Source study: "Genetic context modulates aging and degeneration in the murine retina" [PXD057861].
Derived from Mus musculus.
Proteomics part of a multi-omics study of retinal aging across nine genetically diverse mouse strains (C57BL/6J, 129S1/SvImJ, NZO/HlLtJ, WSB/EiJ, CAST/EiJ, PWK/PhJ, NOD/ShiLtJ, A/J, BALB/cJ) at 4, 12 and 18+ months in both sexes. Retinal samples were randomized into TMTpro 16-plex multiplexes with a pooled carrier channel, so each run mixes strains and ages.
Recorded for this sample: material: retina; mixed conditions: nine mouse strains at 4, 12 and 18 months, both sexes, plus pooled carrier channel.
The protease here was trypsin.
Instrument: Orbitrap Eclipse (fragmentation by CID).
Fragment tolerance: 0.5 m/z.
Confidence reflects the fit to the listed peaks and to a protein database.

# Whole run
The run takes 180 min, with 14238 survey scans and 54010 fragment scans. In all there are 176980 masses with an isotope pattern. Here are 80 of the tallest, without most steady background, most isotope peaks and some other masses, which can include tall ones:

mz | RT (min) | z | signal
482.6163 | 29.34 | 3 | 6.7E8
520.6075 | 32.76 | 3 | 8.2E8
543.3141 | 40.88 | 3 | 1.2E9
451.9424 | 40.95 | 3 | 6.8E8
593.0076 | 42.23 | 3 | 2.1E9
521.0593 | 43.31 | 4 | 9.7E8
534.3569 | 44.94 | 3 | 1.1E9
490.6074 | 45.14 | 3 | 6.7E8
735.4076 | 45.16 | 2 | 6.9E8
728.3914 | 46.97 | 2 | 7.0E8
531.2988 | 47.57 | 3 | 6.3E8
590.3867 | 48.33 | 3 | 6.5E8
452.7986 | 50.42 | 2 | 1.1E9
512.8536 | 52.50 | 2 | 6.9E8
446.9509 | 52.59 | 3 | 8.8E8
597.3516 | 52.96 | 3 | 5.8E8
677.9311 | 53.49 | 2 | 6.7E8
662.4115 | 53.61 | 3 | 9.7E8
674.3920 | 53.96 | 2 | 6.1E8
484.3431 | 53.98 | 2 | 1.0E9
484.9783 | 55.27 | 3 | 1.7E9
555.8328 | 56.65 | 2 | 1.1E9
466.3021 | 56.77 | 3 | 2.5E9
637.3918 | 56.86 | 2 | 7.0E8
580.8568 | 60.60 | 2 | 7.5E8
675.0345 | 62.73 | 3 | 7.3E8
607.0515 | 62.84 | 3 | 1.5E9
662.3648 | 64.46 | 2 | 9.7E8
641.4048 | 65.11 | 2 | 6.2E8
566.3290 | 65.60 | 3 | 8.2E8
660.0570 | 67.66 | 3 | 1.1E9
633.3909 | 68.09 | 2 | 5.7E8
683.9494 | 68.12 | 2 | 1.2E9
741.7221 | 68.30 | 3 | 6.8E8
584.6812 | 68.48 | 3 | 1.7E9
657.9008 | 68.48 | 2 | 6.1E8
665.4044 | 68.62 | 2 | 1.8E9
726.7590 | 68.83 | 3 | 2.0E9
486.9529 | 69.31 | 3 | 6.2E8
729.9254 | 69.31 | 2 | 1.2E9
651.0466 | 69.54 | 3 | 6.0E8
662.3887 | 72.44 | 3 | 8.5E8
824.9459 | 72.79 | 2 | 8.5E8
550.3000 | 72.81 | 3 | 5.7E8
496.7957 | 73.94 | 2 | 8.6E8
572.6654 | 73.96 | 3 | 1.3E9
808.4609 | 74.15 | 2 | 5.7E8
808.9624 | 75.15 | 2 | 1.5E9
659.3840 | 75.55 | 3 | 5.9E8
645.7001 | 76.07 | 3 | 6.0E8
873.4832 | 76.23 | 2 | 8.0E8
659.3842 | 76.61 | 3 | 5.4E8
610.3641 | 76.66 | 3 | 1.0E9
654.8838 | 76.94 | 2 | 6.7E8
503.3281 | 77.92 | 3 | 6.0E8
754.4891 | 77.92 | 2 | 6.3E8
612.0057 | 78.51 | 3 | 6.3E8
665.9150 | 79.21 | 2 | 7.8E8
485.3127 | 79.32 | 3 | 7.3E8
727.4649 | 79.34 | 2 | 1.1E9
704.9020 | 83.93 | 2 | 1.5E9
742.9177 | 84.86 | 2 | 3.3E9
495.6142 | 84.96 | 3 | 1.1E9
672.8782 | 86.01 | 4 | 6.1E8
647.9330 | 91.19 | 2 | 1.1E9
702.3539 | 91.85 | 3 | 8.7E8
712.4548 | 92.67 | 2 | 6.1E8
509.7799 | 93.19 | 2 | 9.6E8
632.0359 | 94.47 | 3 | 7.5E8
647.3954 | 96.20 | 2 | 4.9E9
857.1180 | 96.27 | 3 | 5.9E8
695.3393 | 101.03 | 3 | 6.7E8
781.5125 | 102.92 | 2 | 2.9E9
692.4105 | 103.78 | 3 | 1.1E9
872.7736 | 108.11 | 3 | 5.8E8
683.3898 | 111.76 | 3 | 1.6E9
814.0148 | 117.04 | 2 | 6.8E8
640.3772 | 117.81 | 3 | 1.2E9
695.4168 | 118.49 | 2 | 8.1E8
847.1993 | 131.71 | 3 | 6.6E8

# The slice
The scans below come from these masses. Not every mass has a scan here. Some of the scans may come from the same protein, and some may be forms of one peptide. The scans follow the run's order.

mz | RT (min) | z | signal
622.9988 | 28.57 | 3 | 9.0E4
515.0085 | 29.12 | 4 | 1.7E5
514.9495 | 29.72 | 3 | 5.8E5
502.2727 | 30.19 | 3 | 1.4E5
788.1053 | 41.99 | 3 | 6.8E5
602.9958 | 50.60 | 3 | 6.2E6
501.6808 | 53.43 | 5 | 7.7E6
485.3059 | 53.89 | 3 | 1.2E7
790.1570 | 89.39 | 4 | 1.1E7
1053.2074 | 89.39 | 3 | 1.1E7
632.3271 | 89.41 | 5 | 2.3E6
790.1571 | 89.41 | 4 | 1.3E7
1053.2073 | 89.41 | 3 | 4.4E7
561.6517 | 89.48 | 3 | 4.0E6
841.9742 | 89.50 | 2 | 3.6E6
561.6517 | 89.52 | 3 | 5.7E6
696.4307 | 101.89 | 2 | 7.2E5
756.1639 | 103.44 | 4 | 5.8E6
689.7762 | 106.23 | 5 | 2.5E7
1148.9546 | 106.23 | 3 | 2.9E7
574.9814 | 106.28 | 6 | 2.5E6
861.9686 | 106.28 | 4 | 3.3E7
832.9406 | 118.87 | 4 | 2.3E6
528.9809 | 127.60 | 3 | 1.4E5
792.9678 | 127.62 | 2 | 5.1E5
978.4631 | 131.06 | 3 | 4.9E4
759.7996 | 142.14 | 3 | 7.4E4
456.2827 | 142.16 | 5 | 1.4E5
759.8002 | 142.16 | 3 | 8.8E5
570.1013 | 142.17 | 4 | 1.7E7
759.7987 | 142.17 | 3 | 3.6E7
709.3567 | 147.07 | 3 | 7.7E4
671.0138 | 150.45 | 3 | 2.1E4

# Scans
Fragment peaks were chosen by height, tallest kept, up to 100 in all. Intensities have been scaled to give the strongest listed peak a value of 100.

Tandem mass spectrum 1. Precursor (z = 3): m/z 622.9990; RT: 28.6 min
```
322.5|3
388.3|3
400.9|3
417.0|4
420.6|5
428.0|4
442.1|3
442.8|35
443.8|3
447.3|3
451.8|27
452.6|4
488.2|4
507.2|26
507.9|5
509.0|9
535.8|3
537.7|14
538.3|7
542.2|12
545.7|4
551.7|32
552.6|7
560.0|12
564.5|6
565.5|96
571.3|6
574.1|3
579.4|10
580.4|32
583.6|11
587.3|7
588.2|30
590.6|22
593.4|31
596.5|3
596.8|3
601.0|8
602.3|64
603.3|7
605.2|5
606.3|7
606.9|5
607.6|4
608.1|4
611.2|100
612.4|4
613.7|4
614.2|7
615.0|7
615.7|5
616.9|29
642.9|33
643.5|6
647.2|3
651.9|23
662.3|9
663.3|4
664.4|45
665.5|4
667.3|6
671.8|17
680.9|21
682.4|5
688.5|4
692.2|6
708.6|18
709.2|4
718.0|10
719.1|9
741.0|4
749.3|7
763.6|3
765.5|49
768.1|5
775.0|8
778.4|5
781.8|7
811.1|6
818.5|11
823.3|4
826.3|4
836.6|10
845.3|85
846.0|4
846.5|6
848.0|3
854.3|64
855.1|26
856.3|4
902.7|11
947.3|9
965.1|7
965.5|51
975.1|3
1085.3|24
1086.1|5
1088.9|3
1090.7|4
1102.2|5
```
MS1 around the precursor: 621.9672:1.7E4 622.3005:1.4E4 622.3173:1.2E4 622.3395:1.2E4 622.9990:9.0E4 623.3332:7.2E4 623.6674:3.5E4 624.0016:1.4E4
Ions assigned:
| m/z | ion |
|---|---|
| 565.5 | y2 |
| 602.3 | b9^2+ |
| 965.5 | b7 |
| 765.5 | y4 |
| 664.4 | y3 |
| 642.9 | b10-H2O^2+ |
| 551.7 | b8^2+ |
| 593.4 | b9-H2O^2+ |
| 588.2 | y8^2+ |
| 451.8 | y5^2+ |
| 507.2 | b2 |
| 651.9 | b10^2+ |
| 680.9 | y10^2+ |
| 560.0 | y7^2+ |
| 818.5 | b6-H2O |
| 902.7 | y5 |
| 836.6 | b6 |
| 579.4 | y8-H2O^2+ |
| 749.3 | b5 |
| 665.5 | y3 isotope |
Match: [TMTpro]-SDGQGSEHTVNK[TMTpro]
P(correct): 0.99
Alternatives: none close

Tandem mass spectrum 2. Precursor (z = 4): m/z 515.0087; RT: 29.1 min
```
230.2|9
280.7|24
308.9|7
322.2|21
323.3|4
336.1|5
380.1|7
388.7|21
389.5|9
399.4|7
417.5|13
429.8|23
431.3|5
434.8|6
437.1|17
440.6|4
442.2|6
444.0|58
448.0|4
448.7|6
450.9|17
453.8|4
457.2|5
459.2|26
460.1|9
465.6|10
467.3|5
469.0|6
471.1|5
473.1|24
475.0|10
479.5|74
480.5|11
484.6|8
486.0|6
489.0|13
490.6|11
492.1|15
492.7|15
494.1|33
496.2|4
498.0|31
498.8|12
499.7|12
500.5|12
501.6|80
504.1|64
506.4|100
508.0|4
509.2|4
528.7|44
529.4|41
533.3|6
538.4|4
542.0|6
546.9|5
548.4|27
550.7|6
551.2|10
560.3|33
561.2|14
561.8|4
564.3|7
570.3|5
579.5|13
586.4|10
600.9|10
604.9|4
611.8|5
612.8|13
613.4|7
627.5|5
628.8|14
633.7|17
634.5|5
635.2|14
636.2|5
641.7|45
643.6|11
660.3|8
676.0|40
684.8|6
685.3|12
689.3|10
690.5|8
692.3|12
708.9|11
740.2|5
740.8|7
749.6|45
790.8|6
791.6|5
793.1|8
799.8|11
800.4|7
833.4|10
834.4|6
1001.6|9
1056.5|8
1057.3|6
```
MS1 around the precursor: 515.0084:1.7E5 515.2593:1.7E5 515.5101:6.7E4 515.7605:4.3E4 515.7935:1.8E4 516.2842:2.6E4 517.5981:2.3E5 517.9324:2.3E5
Ions assigned:
| m/z | ion |
|---|---|
| 501.6 | y9^2+ |
| 479.5 | b7^2+ |
| 504.1 | y15^3+ |
| 641.7 | b11^2+ |
| 749.6 | b13^2+ |
| 528.7 | b8^2+ |
| 676.0 | b12-H2O^2+ |
| 560.3 | y4 |
| 548.4 | b2 |
| 459.2 | y3 |
| 280.7 | y4^2+ |
| 322.2 | y2 |
| 388.7 | y6^2+ |
| 437.1 | y12^3+ |
| 635.2 | b3 |
| 561.2 | y4 isotope |
| 579.5 | b15^3+ |
| 612.8 | b10^2+ |
| 417.5 | y7^2+ |
| 692.3 | b4 |
| 685.3 | b12^2+ |
| 799.8 | b14^2+ |
| 586.4 | y11^2+ |
| 475.0 | y14^3+ |
| 689.3 | y5 |
| 833.4 | y7 |
| 551.2 | y10^2+ |
| 1001.6 | y9 |
| 460.1 | y3 isotope |
| 230.2 | y3^2+ |
| 1056.5 | b8 |
| 1057.3 | b8 isotope |
| 834.4 | y7 isotope |
| 636.2 | b3 isotope |
Match: [TMTpro]-NESGGHAVPAGSETHFR
P(correct): 0.99
Alternatives: none close

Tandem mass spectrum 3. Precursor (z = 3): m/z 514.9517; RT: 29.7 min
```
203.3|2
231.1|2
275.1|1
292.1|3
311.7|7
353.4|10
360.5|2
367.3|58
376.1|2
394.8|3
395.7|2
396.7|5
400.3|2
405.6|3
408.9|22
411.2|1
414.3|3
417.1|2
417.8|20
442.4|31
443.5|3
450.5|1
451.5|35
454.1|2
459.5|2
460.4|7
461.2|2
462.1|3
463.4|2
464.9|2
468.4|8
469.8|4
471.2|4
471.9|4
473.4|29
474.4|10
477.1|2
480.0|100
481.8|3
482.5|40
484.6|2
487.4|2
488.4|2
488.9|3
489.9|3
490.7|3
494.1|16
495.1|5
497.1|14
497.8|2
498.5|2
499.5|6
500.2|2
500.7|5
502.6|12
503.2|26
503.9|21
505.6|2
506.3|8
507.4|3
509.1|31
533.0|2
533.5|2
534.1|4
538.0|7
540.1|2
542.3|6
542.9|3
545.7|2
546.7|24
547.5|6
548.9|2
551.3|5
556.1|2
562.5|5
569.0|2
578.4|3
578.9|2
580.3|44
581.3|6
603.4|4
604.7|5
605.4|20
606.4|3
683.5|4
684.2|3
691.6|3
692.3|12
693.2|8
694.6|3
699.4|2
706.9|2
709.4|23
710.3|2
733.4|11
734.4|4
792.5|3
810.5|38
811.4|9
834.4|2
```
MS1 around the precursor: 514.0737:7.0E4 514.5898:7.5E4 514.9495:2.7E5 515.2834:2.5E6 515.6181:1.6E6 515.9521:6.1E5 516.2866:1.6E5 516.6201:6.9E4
Ions assigned:
| m/z | ion |
|---|---|
| 367.3 | b3^2+ |
| 580.3 | y2 |
| 482.5 | b5^2+ |
| 810.5 | y4 |
| 451.5 | y1 |
| 442.4 | b1 |
| 509.1 | p-H2O^3+ |
| 473.4 | b5-H2O^2+ |
| 546.7 | b6^2+ |
| 709.4 | y3 |
| 408.9 | b4-H2O^2+ |
| 605.4 | b2 |
| 417.8 | b4^2+ |
| 692.3 | y3-NH3 |
| 733.4 | b3 |
| 811.4 | y4 isotope |
| 581.3 | y2 isotope |
| 734.4 | b3 isotope |
| 443.5 | b1 isotope |
| 606.4 | b2 isotope |
| 414.3 | a1 |
| 710.3 | y3 isotope |
Match: [TMTpro]-HYQTEEK[TMTpro]
P(correct): 0.99
Alternatives: none close

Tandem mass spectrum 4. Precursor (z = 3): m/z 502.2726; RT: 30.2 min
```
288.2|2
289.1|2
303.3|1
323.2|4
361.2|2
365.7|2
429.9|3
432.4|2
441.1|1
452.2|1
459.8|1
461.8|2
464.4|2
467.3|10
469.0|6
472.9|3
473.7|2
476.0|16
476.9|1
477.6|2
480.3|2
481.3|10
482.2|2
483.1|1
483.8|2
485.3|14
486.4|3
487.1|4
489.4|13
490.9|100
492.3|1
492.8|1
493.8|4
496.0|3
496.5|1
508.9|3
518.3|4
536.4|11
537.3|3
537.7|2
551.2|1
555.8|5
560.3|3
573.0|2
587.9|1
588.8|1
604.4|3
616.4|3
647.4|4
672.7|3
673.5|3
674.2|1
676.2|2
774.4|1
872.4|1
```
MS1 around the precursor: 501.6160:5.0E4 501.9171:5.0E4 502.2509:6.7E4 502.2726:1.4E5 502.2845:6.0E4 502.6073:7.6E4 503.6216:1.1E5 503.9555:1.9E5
Ions assigned:
| m/z | ion |
|---|---|
| 485.3 | y10^2+ |
| 489.4 | y5 |
| 536.4 | b3 |
| 518.3 | b3-H2O |
| 647.4 | y7 |
| 508.9 | b8^2+ |
| 429.9 | b6^2+ |
| 560.3 | y6 |
| 537.3 | b3 isotope |
| 573.0 | b10^2+ |
| 464.4 | b7-H2O^2+ |
| 432.4 | y4 |
Match: [TMTpro]-SGSPPQSAGASVR
P(correct): 0.99
Alternatives: none close

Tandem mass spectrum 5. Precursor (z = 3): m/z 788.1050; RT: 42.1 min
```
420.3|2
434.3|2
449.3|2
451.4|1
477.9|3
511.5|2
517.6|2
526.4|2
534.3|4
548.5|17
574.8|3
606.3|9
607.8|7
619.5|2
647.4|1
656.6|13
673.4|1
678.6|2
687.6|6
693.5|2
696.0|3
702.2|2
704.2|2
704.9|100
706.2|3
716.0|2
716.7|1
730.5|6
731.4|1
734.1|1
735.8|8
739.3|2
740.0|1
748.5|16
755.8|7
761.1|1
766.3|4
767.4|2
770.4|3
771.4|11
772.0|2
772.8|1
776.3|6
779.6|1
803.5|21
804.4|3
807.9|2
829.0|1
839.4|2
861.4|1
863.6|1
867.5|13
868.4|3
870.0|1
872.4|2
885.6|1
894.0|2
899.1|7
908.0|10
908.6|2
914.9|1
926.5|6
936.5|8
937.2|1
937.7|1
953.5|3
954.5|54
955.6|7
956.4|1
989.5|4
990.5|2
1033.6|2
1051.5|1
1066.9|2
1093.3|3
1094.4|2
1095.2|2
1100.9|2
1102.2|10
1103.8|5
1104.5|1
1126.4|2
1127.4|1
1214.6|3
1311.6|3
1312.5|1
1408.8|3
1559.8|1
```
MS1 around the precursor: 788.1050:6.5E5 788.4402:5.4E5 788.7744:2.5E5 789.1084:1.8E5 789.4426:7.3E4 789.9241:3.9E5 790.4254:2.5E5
Ions assigned:
| m/z | ion |
|---|---|
| 704.9 | y11^2+ |
| 954.5 | b6 |
| 803.5 | y5 |
| 548.5 | y2 |
| 748.5 | y12^2+ |
| 867.5 | b5 |
| 656.6 | y10^2+ |
| 771.4 | b12-H2O^2+ |
| 908.0 | b15^2+ |
| 936.5 | b6-H2O |
| 955.6 | b6 isotope |
| 607.8 | y9^2+ |
| 899.1 | b15-H2O^2+ |
| 687.6 | b10^2+ |
| 730.5 | b4 |
| 926.5 | a6 |
| 989.5 | y7 |
| 534.3 | b2 |
| 1214.6 | y9 |
| 1311.6 | y10 |
| 868.4 | b5 isotope |
| 696.0 | y11-H2O^2+ |
| 1408.8 | y11 |
| 804.4 | y5 isotope |
| 477.9 | b6^2+ |
| 574.8 | b8^2+ |
| 716.0 | b11^2+ |
| 526.4 | b7^2+ |
| 990.5 | y7 isotope |
| 731.4 | b4 isotope |
| 1312.5 | y10 isotope |
Match: [TMTpro]-TQPVHSPPPQGEPSAPK[TMTpro]
P(correct): 0.99
Alternatives: none close

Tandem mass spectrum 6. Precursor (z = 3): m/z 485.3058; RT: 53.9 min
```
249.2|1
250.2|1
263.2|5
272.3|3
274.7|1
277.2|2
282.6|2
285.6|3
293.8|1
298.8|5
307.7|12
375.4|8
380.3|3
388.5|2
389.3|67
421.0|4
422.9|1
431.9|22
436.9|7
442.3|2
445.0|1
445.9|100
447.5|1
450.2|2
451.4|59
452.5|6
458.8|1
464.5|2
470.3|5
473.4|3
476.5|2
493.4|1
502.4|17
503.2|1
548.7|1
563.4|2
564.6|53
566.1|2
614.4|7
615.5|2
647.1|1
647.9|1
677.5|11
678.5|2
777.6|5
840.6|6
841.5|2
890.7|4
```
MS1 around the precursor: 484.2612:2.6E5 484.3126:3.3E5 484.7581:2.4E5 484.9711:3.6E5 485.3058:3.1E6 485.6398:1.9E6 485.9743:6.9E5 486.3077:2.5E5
Ions assigned:
| m/z | ion |
|---|---|
| 445.9 | b5^2+ |
| 389.3 | b4^2+ |
| 451.4 | y1 |
| 564.6 | y2 |
| 502.4 | b6^2+ |
| 307.7 | b3^2+ |
| 677.5 | y3 |
| 436.9 | b5-H2O^2+ |
| 614.4 | b3 |
| 452.5 | y1 isotope |
| 840.6 | y4 |
| 777.6 | b4 |
| 421.0 | y4^2+ |
| 272.3 | b2^2+ |
| 380.3 | b4-H2O^2+ |
| 442.3 | b1 |
| 678.5 | y3 isotope |
| 615.5 | b3 isotope |
| 841.5 | y4 isotope |
Match: [TMTpro]-HTAYLIK[TMTpro]
P(correct): 0.99
Alternatives: none close

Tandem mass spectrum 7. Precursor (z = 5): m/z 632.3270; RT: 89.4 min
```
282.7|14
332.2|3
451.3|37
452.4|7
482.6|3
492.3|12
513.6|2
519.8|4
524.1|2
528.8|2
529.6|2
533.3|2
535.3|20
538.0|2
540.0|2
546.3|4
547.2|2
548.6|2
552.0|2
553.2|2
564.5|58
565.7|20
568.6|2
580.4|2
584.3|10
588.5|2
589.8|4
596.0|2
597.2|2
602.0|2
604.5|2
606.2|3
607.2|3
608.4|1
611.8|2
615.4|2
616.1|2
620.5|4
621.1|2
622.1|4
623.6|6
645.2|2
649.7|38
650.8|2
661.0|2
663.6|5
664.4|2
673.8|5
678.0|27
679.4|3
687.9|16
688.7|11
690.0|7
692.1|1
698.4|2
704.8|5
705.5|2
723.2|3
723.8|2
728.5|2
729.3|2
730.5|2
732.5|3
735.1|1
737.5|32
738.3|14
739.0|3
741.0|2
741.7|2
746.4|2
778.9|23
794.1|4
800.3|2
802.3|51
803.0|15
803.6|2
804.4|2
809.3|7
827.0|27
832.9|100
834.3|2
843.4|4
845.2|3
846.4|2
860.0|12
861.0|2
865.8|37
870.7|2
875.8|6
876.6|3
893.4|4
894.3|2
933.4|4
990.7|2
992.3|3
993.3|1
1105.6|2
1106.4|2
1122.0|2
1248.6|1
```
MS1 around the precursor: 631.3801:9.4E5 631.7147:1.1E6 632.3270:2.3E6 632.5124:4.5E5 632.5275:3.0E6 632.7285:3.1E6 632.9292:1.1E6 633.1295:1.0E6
Ions assigned:
| m/z | ion |
|---|---|
| 564.5 | y2 |
| 802.3 | b12^2+ |
| 451.3 | y1 |
| 737.5 | b11^2+ |
| 778.9 | y11^2+ |
| 565.7 | y2 isotope |
| 687.9 | b10^2+ |
| 282.7 | y2^2+ |
| 452.4 | y1 isotope |
| 875.8 | b13^2+ |
| 663.6 | y3 |
| 604.5 | b3 |
| 990.7 | b15^2+ |
| 664.4 | y3 isotope |
Match: [TMTpro]-SIVNNGHSFNVEFDDSQDNAVLK[TMTpro]
P(correct): 0.99
Alternatives: none close

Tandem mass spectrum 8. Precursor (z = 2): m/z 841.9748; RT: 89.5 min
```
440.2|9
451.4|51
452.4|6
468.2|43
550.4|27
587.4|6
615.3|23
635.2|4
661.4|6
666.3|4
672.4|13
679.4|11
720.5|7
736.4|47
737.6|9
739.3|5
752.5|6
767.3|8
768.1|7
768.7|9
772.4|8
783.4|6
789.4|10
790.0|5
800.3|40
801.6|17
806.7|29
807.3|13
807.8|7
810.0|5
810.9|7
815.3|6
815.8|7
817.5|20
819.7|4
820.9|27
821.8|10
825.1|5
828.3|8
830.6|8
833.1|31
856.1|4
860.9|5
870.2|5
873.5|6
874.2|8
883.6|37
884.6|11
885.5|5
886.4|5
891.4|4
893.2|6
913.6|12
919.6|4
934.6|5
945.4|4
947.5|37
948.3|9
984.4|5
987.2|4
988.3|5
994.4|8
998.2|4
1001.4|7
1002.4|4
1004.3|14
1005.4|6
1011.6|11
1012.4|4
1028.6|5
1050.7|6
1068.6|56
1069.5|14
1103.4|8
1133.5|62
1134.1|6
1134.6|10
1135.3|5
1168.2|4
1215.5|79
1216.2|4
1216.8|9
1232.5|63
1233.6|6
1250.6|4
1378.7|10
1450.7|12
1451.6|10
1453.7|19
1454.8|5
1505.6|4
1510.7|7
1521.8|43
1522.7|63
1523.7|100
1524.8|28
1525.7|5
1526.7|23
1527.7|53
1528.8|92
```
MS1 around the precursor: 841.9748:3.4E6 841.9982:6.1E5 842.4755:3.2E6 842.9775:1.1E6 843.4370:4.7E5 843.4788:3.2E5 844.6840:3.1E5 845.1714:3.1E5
Ions assigned:
| m/z | ion |
|---|---|
| 1215.5 | y8 |
| 1232.5 | b8 |
| 1133.5 | b7 |
| 1068.6 | y7 |
| 451.4 | y1 |
| 736.4 | y4 |
| 468.2 | b1 |
| 800.3 | b4 |
| 883.6 | y5 |
| 947.5 | b5 |
| 833.1 | p-H2O^2+ |
| 550.4 | y2 |
| 615.3 | b2 |
| 1069.5 | y7 isotope |
| 672.4 | b3 |
| 1011.6 | y6 |
| 884.6 | y5 isotope |
| 679.4 | y3 |
| 440.2 | a1 |
| 948.3 | b5 isotope |
| 737.6 | y4 isotope |
| 772.4 | a4 |
| 1233.6 | b8 isotope |
| 452.4 | y1 isotope |
| 661.4 | y3-H2O |
| 587.4 | a2 |
| 783.4 | b4-NH3 |
| 1012.4 | y6 isotope |
Match: [TMTpro]-YFGQFGEVK[TMTpro]
P(correct): 0.99
Alternatives: none close

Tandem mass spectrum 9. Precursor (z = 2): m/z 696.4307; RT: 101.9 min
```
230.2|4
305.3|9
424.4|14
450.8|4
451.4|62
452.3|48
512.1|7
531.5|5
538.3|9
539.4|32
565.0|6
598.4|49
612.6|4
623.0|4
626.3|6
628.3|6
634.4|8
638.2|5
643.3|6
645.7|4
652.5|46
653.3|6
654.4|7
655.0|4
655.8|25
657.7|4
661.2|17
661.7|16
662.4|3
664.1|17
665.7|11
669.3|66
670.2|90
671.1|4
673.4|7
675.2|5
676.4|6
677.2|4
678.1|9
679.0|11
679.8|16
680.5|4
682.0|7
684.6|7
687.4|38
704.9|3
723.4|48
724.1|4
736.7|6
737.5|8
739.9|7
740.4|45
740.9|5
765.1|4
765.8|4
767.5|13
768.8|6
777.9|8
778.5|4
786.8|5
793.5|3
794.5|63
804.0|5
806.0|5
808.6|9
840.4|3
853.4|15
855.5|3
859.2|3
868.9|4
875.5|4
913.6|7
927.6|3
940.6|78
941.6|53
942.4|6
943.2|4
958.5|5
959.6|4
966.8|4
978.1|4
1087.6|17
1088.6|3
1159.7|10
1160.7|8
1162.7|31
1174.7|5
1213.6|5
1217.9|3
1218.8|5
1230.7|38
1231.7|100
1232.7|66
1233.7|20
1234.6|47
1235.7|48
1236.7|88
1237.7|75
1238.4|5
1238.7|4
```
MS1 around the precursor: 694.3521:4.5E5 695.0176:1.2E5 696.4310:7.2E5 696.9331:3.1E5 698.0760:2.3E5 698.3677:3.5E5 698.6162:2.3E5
Ions assigned:
| m/z | ion |
|---|---|
| 940.6 | y6 |
| 669.3 | y3 |
| 794.5 | b5 |
| 451.4 | y1 |
| 598.4 | y2 |
| 723.4 | b4 |
| 652.5 | b3 |
| 740.4 | y4 |
| 687.4 | p-H2O^2+ |
| 539.4 | b2 |
| 853.4 | y5 |
| 424.4 | a1 |
| 634.4 | b3-H2O |
| 913.6 | a6 |
| 653.3 | b3 isotope |
Match: [TMTpro]-FSLAAFK[TMTpro]
P(correct): 0.99
Alternatives: none close

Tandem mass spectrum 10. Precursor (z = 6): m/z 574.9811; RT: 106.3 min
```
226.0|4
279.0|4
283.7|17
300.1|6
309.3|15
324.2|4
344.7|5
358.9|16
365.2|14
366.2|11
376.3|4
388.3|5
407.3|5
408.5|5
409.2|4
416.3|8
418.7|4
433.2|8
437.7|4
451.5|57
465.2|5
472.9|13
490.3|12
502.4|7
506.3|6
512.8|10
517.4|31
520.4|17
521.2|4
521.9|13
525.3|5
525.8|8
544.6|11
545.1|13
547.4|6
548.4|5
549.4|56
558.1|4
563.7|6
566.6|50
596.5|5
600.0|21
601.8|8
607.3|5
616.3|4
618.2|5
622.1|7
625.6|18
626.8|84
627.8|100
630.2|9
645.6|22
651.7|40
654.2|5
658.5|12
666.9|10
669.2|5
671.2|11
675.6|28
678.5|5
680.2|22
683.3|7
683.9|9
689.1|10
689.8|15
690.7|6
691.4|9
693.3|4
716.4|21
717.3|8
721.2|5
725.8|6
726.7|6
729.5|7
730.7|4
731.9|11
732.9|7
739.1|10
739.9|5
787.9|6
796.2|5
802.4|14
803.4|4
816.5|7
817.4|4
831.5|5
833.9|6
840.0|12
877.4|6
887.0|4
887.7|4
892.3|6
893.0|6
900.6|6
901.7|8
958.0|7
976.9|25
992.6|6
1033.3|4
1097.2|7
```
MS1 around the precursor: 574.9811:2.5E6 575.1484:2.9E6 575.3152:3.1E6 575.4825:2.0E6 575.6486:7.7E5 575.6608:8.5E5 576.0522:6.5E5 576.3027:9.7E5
Ions assigned:
| m/z | ion |
|---|---|
| 626.8 | y8^2+ |
| 451.5 | y1 |
| 566.6 | y2 |
| 976.9 | b16^2+ |
| 716.4 | b4 |
| 520.4 | b2 |
| 521.9 | y6^2+ |
| 739.1 | y17^3+ |
| 717.3 | b4 isotope |
| 502.4 | b2-H2O |
| 816.5 | y4 |
| 729.5 | y3 |
| 831.5 | b5 |
| 521.2 | b2 isotope |
| 817.4 | y4 isotope |
Match: [TMTpro]-QSPVDIDTATAQHDPALQPLLISYDK[TMTpro]
P(correct): 0.99
Alternatives: none close

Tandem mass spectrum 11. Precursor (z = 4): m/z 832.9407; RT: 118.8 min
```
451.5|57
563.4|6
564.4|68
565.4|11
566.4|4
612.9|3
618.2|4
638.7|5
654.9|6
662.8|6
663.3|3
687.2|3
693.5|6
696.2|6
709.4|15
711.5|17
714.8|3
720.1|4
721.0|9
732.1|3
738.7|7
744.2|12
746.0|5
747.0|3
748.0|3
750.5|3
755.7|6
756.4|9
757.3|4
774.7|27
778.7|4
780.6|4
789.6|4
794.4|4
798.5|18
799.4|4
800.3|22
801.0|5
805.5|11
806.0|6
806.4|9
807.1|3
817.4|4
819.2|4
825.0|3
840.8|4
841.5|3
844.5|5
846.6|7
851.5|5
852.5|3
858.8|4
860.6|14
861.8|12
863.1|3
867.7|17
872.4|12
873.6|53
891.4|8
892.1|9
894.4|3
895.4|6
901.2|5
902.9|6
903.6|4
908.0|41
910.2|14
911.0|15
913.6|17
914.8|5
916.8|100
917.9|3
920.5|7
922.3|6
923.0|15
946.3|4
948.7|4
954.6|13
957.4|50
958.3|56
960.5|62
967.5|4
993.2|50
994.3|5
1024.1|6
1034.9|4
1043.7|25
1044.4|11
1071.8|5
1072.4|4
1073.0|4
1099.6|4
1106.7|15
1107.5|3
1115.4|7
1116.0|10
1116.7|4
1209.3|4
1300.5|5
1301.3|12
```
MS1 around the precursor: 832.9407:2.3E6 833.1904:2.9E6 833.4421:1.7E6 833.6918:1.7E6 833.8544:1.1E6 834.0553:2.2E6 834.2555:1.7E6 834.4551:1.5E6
Ions assigned: nothing assigned
Match: none found

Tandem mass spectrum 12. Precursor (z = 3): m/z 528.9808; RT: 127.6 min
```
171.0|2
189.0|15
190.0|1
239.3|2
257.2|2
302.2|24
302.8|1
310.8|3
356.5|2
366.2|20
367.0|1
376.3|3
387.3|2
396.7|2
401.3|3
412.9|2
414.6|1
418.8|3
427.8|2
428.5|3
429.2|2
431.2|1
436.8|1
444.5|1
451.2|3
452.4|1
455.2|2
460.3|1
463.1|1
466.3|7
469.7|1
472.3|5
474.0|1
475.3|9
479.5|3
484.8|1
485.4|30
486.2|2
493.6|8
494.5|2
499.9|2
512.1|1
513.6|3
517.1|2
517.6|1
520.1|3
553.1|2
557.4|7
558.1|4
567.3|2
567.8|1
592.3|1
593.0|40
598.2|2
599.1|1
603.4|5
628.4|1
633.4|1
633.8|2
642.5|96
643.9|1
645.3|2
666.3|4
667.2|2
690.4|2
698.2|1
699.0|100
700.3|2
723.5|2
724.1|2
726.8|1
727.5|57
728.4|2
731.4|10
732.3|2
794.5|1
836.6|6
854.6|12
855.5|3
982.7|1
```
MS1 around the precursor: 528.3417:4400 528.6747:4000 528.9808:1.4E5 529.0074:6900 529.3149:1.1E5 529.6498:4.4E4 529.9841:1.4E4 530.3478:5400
Ions assigned:
| m/z | ion |
|---|---|
| 699.0 | b11^2+ |
| 642.5 | b10^2+ or y7 |
| 727.5 | b12^2+ |
| 593.0 | b9^2+ |
| 302.2 | y3 |
| 366.2 | b4^2+ |
| 189.0 | y2 |
| 854.6 | y9 |
| 731.4 | b4 |
| 475.3 | b2 |
| 557.4 | b8^2+ |
| 603.4 | b3 |
| 401.3 | y4 |
| 855.5 | y9 isotope |
| 376.3 | b1 |
| 732.3 | b4 isotope |
Match: [TMTpro]-AVQQPDGLAVLGI
P(correct): 0.99
Alternatives: none close

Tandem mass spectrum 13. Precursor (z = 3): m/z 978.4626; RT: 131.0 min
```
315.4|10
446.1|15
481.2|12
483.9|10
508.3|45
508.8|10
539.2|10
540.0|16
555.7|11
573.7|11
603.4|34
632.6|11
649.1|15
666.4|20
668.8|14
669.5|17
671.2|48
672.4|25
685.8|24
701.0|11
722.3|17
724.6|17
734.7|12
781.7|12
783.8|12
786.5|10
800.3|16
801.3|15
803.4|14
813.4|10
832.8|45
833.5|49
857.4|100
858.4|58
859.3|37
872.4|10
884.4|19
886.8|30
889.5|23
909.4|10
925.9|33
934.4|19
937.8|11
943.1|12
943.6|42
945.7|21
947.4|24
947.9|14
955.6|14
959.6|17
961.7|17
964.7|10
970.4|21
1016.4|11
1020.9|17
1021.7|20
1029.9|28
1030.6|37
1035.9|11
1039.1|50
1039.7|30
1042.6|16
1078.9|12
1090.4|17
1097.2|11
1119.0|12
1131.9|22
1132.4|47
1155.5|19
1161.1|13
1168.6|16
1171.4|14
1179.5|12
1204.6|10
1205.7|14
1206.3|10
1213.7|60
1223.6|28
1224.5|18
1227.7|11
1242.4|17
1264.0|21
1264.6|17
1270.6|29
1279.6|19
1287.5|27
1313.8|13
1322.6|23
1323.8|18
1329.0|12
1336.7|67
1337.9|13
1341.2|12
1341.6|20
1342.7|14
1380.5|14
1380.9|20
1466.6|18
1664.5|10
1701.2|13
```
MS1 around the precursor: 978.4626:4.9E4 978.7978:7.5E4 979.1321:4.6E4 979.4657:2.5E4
Ions assigned:
| m/z | ion |
|---|---|
| 857.4 | y7 |
| 1336.7 | b11 |
| 1213.7 | b21^2+ |
| 858.4 | y7 isotope |
| 1039.1 | b18^2+ |
| 671.2 | y5 or y12^2+ |
| 1132.4 | b20^2+ |
| 832.8 | b14^2+ |
| 508.3 | y4 |
| 1223.6 | b10 |
| 1322.6 | b23^2+ or y12-H2O |
| 970.4 | y8 |
| 1155.5 | y10 |
| 1224.5 | b10 isotope |
| 1264.6 | y24^2+ |
| 722.3 | b5 |
| 800.3 | y6 |
| 1313.8 | b23-H2O^2+ |
| 1204.6 | b21-H2O^2+ |
Match: [TMTpro]-TGSGDADDSLLEQANNAIGEYFADR
P(correct): 0.99
Alternatives: none close

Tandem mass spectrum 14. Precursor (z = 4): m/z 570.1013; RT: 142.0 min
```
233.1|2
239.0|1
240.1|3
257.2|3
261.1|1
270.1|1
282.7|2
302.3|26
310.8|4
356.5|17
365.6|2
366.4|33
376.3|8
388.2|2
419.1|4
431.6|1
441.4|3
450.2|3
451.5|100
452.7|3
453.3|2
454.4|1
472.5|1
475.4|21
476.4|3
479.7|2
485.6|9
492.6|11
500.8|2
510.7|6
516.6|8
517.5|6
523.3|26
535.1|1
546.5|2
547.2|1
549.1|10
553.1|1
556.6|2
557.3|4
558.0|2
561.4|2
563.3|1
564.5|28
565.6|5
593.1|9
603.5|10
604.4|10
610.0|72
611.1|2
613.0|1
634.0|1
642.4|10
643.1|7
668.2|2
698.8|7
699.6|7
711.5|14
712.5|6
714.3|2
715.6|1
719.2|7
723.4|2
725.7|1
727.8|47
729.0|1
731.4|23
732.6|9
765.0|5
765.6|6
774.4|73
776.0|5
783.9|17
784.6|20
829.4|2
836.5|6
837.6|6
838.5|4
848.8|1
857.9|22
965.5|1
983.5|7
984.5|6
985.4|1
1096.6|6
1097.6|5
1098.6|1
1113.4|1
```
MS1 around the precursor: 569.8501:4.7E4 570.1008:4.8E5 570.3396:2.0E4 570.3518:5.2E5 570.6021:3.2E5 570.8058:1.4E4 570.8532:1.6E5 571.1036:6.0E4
Compared with scan 12, the neutral mass is about 692.46 Da heavier. Shared peaks include that scan's b1, b2, b3, b4, b4^2+, b9^2+ and b12^2+.
Ions assigned:
| m/z | ion |
|---|---|
| 451.5 | y1 |
| 774.4 | y12^2+ |
| 727.8 | b12^2+ |
| 366.4 | b4^2+ |
| 564.5 | y2 |
| 302.3 | b3^2+ |
| 731.4 | b4 |
| 857.9 | b14^2+ |
| 475.4 | b2 |
| 356.5 | y3^2+ |
| 783.9 | b13^2+ |
| 711.5 | y3 |
| 603.5 | b3 |
| 642.4 | b10^2+ |
| 732.6 | b4 isotope |
| 593.1 | b9^2+ |
| 376.3 | b1 |
| 983.5 | b7-NH3 |
| 712.5 | y3 isotope |
| 1096.6 | b8-NH3 |
| 565.6 | y2 isotope |
| 1097.6 | b8-NH3 isotope |
| 476.4 | b2 isotope |
| 441.4 | y5^2+ |
Match: [TMTpro]-AVQQPDGLAVLGIFLK[TMTpro]
P(correct): 0.99
Alternatives: none close

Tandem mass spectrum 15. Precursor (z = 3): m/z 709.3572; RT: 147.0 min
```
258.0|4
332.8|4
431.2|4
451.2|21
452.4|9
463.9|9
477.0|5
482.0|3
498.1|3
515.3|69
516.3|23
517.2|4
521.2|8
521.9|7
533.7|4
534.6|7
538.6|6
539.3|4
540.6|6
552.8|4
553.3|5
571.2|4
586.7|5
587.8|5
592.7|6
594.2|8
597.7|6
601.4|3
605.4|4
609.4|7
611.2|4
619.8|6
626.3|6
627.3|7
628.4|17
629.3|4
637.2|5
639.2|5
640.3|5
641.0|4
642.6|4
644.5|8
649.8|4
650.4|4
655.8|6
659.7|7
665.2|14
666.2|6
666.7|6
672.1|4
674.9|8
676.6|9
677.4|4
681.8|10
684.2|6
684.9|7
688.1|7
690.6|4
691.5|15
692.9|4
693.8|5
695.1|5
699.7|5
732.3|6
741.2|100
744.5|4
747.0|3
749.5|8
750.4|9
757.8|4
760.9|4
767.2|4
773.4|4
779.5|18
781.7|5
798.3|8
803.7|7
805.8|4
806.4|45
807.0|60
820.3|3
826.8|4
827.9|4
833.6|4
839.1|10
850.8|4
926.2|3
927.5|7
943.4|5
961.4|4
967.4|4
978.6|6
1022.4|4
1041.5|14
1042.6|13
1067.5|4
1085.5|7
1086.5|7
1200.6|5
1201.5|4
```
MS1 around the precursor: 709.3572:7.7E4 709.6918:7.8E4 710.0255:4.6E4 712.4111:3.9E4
Ions assigned:
| m/z | ion |
|---|---|
| 741.2 | y7 |
| 515.3 | y5 |
| 806.4 | b12^2+ |
| 516.3 | y5 isotope |
| 779.5 | b5 |
| 628.4 | y6 |
| 1041.5 | b7 |
| 463.9 | b6^2+ |
| 594.2 | b3 |
| 1085.5 | y10 |
| 1200.6 | y11 |
| 1201.5 | y11 isotope |
| 629.3 | y6 isotope |
Match: [TMTpro]-AAFANFDPC[Carbamidomethyl]SLLPGNLD
P(correct): 0.99
Alternatives: none close

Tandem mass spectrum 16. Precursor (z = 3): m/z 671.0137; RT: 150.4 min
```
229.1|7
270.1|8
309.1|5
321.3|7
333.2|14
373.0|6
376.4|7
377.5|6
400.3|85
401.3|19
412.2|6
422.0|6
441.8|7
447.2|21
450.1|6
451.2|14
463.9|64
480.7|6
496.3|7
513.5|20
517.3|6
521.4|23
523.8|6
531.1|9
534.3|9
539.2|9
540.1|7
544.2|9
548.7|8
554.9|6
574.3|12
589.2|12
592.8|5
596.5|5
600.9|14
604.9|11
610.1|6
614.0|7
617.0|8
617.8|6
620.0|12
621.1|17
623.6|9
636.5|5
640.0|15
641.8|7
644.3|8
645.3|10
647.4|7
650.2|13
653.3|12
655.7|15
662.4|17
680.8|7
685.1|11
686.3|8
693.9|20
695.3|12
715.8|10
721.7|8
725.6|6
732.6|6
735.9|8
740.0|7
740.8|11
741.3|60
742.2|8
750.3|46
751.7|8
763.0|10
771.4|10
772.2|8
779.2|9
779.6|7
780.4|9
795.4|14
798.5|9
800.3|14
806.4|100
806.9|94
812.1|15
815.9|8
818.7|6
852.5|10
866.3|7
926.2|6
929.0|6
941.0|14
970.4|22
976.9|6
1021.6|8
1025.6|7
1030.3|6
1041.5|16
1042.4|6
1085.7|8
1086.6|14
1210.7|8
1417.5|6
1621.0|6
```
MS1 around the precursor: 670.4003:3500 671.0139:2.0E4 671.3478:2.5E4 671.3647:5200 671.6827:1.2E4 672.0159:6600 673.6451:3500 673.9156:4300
Against scan 15, this peptide measures about 115.03 Da lighter. Recurring here: scan 15's b5, b6^2+, b7 and b12^2+. Moved by the same mass: scan 15's y5 to 400.3 (y4 here), y6 to 513.5 (y5 here), y10 to 970.4 (y9 here), y11 to 1085.7 (y10 here).
Ions assigned:
| m/z | ion |
|---|---|
| 806.4 | b12^2+ |
| 400.3 | y4 |
| 463.9 | b6^2+ |
| 741.3 | b11-H2O^2+ |
| 750.3 | b11^2+ |
| 521.4 | b7^2+ |
| 970.4 | y9 |
| 447.2 | b2 |
| 513.5 | y5 |
| 401.3 | y4 isotope |
| 1041.5 | b7 |
| 941.0 | b15^2+ |
| 650.2 | b9^2+ |
| 695.3 | y7-H2O |
| 779.2 | b5 |
| 1085.7 | y10 |
| 647.4 | b4-H2O |
| 376.4 | b1 |
| 229.1 | y2-NH3 |
| 496.3 | y5-NH3 |
| 1042.4 | b7 isotope |
| 1417.5 | y13 |
Match: [TMTpro]-AAFANFDPC[Carbamidomethyl]SLLPGNL
P(correct): 0.90
Alternatives: none close

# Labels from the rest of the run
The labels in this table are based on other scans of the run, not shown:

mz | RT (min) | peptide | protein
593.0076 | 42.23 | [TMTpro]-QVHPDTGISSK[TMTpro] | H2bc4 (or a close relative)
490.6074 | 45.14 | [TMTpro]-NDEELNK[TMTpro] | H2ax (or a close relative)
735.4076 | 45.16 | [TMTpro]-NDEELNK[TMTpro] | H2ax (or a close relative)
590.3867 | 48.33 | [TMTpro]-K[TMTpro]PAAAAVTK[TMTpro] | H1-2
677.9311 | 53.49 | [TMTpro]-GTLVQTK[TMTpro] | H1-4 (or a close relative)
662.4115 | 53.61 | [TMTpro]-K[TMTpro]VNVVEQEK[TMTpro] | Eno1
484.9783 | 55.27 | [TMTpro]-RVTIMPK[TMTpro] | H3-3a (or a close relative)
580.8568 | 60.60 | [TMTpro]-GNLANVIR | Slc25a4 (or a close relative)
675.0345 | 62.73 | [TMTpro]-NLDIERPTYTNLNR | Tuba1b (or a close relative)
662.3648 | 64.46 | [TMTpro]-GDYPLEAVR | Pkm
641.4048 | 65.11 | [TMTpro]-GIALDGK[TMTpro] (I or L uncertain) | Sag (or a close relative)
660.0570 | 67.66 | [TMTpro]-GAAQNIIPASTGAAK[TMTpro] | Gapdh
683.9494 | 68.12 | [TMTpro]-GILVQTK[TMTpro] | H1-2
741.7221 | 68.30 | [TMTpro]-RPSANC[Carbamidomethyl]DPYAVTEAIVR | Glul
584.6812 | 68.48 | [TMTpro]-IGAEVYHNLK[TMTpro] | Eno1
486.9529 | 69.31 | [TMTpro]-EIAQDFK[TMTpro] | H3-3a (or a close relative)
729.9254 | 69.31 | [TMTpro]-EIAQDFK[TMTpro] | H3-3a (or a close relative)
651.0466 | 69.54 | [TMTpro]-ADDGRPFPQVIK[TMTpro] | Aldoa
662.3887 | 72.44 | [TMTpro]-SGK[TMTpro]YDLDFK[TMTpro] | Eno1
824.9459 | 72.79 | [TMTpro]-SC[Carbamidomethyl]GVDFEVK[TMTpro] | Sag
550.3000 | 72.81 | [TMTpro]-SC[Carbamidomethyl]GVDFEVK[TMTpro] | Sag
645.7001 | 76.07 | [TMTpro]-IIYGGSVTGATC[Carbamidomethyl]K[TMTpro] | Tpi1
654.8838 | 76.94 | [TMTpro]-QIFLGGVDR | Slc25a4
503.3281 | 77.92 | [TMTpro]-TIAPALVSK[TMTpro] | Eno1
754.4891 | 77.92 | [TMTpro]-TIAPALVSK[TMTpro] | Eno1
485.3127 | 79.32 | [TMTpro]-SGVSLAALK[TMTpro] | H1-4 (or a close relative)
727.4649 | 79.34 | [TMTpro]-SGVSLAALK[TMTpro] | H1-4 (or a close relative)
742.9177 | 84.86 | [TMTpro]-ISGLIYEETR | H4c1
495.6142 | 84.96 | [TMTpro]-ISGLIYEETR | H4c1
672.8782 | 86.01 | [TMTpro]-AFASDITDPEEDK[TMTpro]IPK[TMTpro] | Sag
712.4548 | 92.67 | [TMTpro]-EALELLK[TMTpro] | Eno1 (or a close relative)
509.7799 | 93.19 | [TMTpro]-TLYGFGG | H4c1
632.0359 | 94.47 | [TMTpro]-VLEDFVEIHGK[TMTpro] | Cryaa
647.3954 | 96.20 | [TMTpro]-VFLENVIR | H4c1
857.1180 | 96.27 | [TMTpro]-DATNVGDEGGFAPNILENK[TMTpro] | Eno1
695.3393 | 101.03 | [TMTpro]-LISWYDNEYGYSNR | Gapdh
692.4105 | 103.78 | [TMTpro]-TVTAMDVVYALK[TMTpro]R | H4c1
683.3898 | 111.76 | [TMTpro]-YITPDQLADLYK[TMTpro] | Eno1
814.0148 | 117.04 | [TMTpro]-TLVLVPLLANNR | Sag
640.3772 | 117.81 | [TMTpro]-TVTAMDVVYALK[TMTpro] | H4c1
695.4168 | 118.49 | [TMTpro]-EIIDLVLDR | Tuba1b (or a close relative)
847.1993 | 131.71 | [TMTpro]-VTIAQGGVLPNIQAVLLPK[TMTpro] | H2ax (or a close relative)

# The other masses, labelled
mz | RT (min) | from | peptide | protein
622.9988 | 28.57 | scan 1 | [TMTpro]-SDGQGSEHTVNK[TMTpro] | Ca2
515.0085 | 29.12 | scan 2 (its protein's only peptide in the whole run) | [TMTpro]-NESGGHAVPAGSETHFR | Bola1 (rests on one peptide)
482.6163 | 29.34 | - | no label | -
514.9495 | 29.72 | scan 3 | [TMTpro]-HYQTEEK[TMTpro] | Gtf2f2
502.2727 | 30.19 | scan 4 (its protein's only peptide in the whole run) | [TMTpro]-SGSPPQSAGASVR | Neo1 (rests on one peptide)
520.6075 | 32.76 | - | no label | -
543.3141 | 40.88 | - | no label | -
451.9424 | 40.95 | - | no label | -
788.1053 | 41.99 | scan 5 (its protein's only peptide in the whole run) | [TMTpro]-TQPVHSPPPQGEPSAPK[TMTpro] | Ncam1 (rests on one peptide)
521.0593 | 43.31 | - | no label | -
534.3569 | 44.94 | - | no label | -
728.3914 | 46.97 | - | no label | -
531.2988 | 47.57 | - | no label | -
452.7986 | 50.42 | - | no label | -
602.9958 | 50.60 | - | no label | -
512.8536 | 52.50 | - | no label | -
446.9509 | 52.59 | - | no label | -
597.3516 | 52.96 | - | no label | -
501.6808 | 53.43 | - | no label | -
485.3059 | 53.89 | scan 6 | [TMTpro]-HTAYLIK[TMTpro] | Uqcrc1
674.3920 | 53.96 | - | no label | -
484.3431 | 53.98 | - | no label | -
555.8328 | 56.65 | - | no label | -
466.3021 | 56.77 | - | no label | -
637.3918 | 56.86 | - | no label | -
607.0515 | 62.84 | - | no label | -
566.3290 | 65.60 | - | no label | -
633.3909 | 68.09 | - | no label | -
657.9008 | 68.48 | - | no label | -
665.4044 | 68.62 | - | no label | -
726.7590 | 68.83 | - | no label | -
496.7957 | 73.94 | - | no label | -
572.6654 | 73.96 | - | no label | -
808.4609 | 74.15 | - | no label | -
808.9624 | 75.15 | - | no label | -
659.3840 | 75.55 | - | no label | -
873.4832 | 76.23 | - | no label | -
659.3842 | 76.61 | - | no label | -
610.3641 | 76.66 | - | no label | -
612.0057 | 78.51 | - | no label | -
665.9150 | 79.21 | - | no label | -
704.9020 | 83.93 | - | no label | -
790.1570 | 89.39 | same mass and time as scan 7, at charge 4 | [TMTpro]-SIVNNGHSFNVEFDDSQDNAVLK[TMTpro] | Ca2
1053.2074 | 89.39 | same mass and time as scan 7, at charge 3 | [TMTpro]-SIVNNGHSFNVEFDDSQDNAVLK[TMTpro] | Ca2
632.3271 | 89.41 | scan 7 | [TMTpro]-SIVNNGHSFNVEFDDSQDNAVLK[TMTpro] | Ca2
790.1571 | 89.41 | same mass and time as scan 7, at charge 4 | [TMTpro]-SIVNNGHSFNVEFDDSQDNAVLK[TMTpro] | Ca2
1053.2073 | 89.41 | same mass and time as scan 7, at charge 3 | [TMTpro]-SIVNNGHSFNVEFDDSQDNAVLK[TMTpro] | Ca2
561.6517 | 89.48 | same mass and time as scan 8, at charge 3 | [TMTpro]-YFGQFGEVK[TMTpro] | Msi1
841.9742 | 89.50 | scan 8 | [TMTpro]-YFGQFGEVK[TMTpro] | Msi1
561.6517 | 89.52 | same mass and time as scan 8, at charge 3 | [TMTpro]-YFGQFGEVK[TMTpro] | Msi1
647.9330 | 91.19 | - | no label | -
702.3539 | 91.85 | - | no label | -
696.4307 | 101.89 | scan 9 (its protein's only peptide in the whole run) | [TMTpro]-FSLAAFK[TMTpro] | Tasp1 (rests on one peptide)
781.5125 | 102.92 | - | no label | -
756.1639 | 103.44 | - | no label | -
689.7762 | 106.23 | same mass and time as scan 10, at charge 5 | [TMTpro]-QSPVDIDTATAQHDPALQPLLISYDK[TMTpro] | Ca2
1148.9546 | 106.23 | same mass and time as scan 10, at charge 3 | [TMTpro]-QSPVDIDTATAQHDPALQPLLISYDK[TMTpro] | Ca2
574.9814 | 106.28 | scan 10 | [TMTpro]-QSPVDIDTATAQHDPALQPLLISYDK[TMTpro] | Ca2
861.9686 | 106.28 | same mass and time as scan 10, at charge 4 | [TMTpro]-QSPVDIDTATAQHDPALQPLLISYDK[TMTpro] | Ca2
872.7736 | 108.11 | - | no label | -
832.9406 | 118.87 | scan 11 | no label | -
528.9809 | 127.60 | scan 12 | [TMTpro]-AVQQPDGLAVLGI | Ca2
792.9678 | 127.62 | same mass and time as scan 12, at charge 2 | [TMTpro]-AVQQPDGLAVLGI | Ca2
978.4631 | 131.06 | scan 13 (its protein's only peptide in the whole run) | [TMTpro]-TGSGDADDSLLEQANNAIGEYFADR | Wdr35 (rests on one peptide)
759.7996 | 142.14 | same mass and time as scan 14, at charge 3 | [TMTpro]-AVQQPDGLAVLGIFLK[TMTpro] | Ca2
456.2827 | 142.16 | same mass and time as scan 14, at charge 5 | [TMTpro]-AVQQPDGLAVLGIFLK[TMTpro] | Ca2
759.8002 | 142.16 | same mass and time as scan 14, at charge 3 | [TMTpro]-AVQQPDGLAVLGIFLK[TMTpro] | Ca2
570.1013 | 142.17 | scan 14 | [TMTpro]-AVQQPDGLAVLGIFLK[TMTpro] | Ca2
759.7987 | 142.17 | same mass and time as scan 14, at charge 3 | [TMTpro]-AVQQPDGLAVLGIFLK[TMTpro] | Ca2
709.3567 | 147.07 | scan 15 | [TMTpro]-AAFANFDPC[Carbamidomethyl]SLLPGNLD | Ca2
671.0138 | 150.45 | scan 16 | [TMTpro]-AAFANFDPC[Carbamidomethyl]SLLPGNL | Ca2

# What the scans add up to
- Scans 1, 7, 10, 12, 14, 15 and 16: 7 peptides of Carbonic anhydrase 2 (Ca2, P00920). These scans cover residues 28-53, 58-80, 100-111, 133-148 and 173-189 of its 260 residues.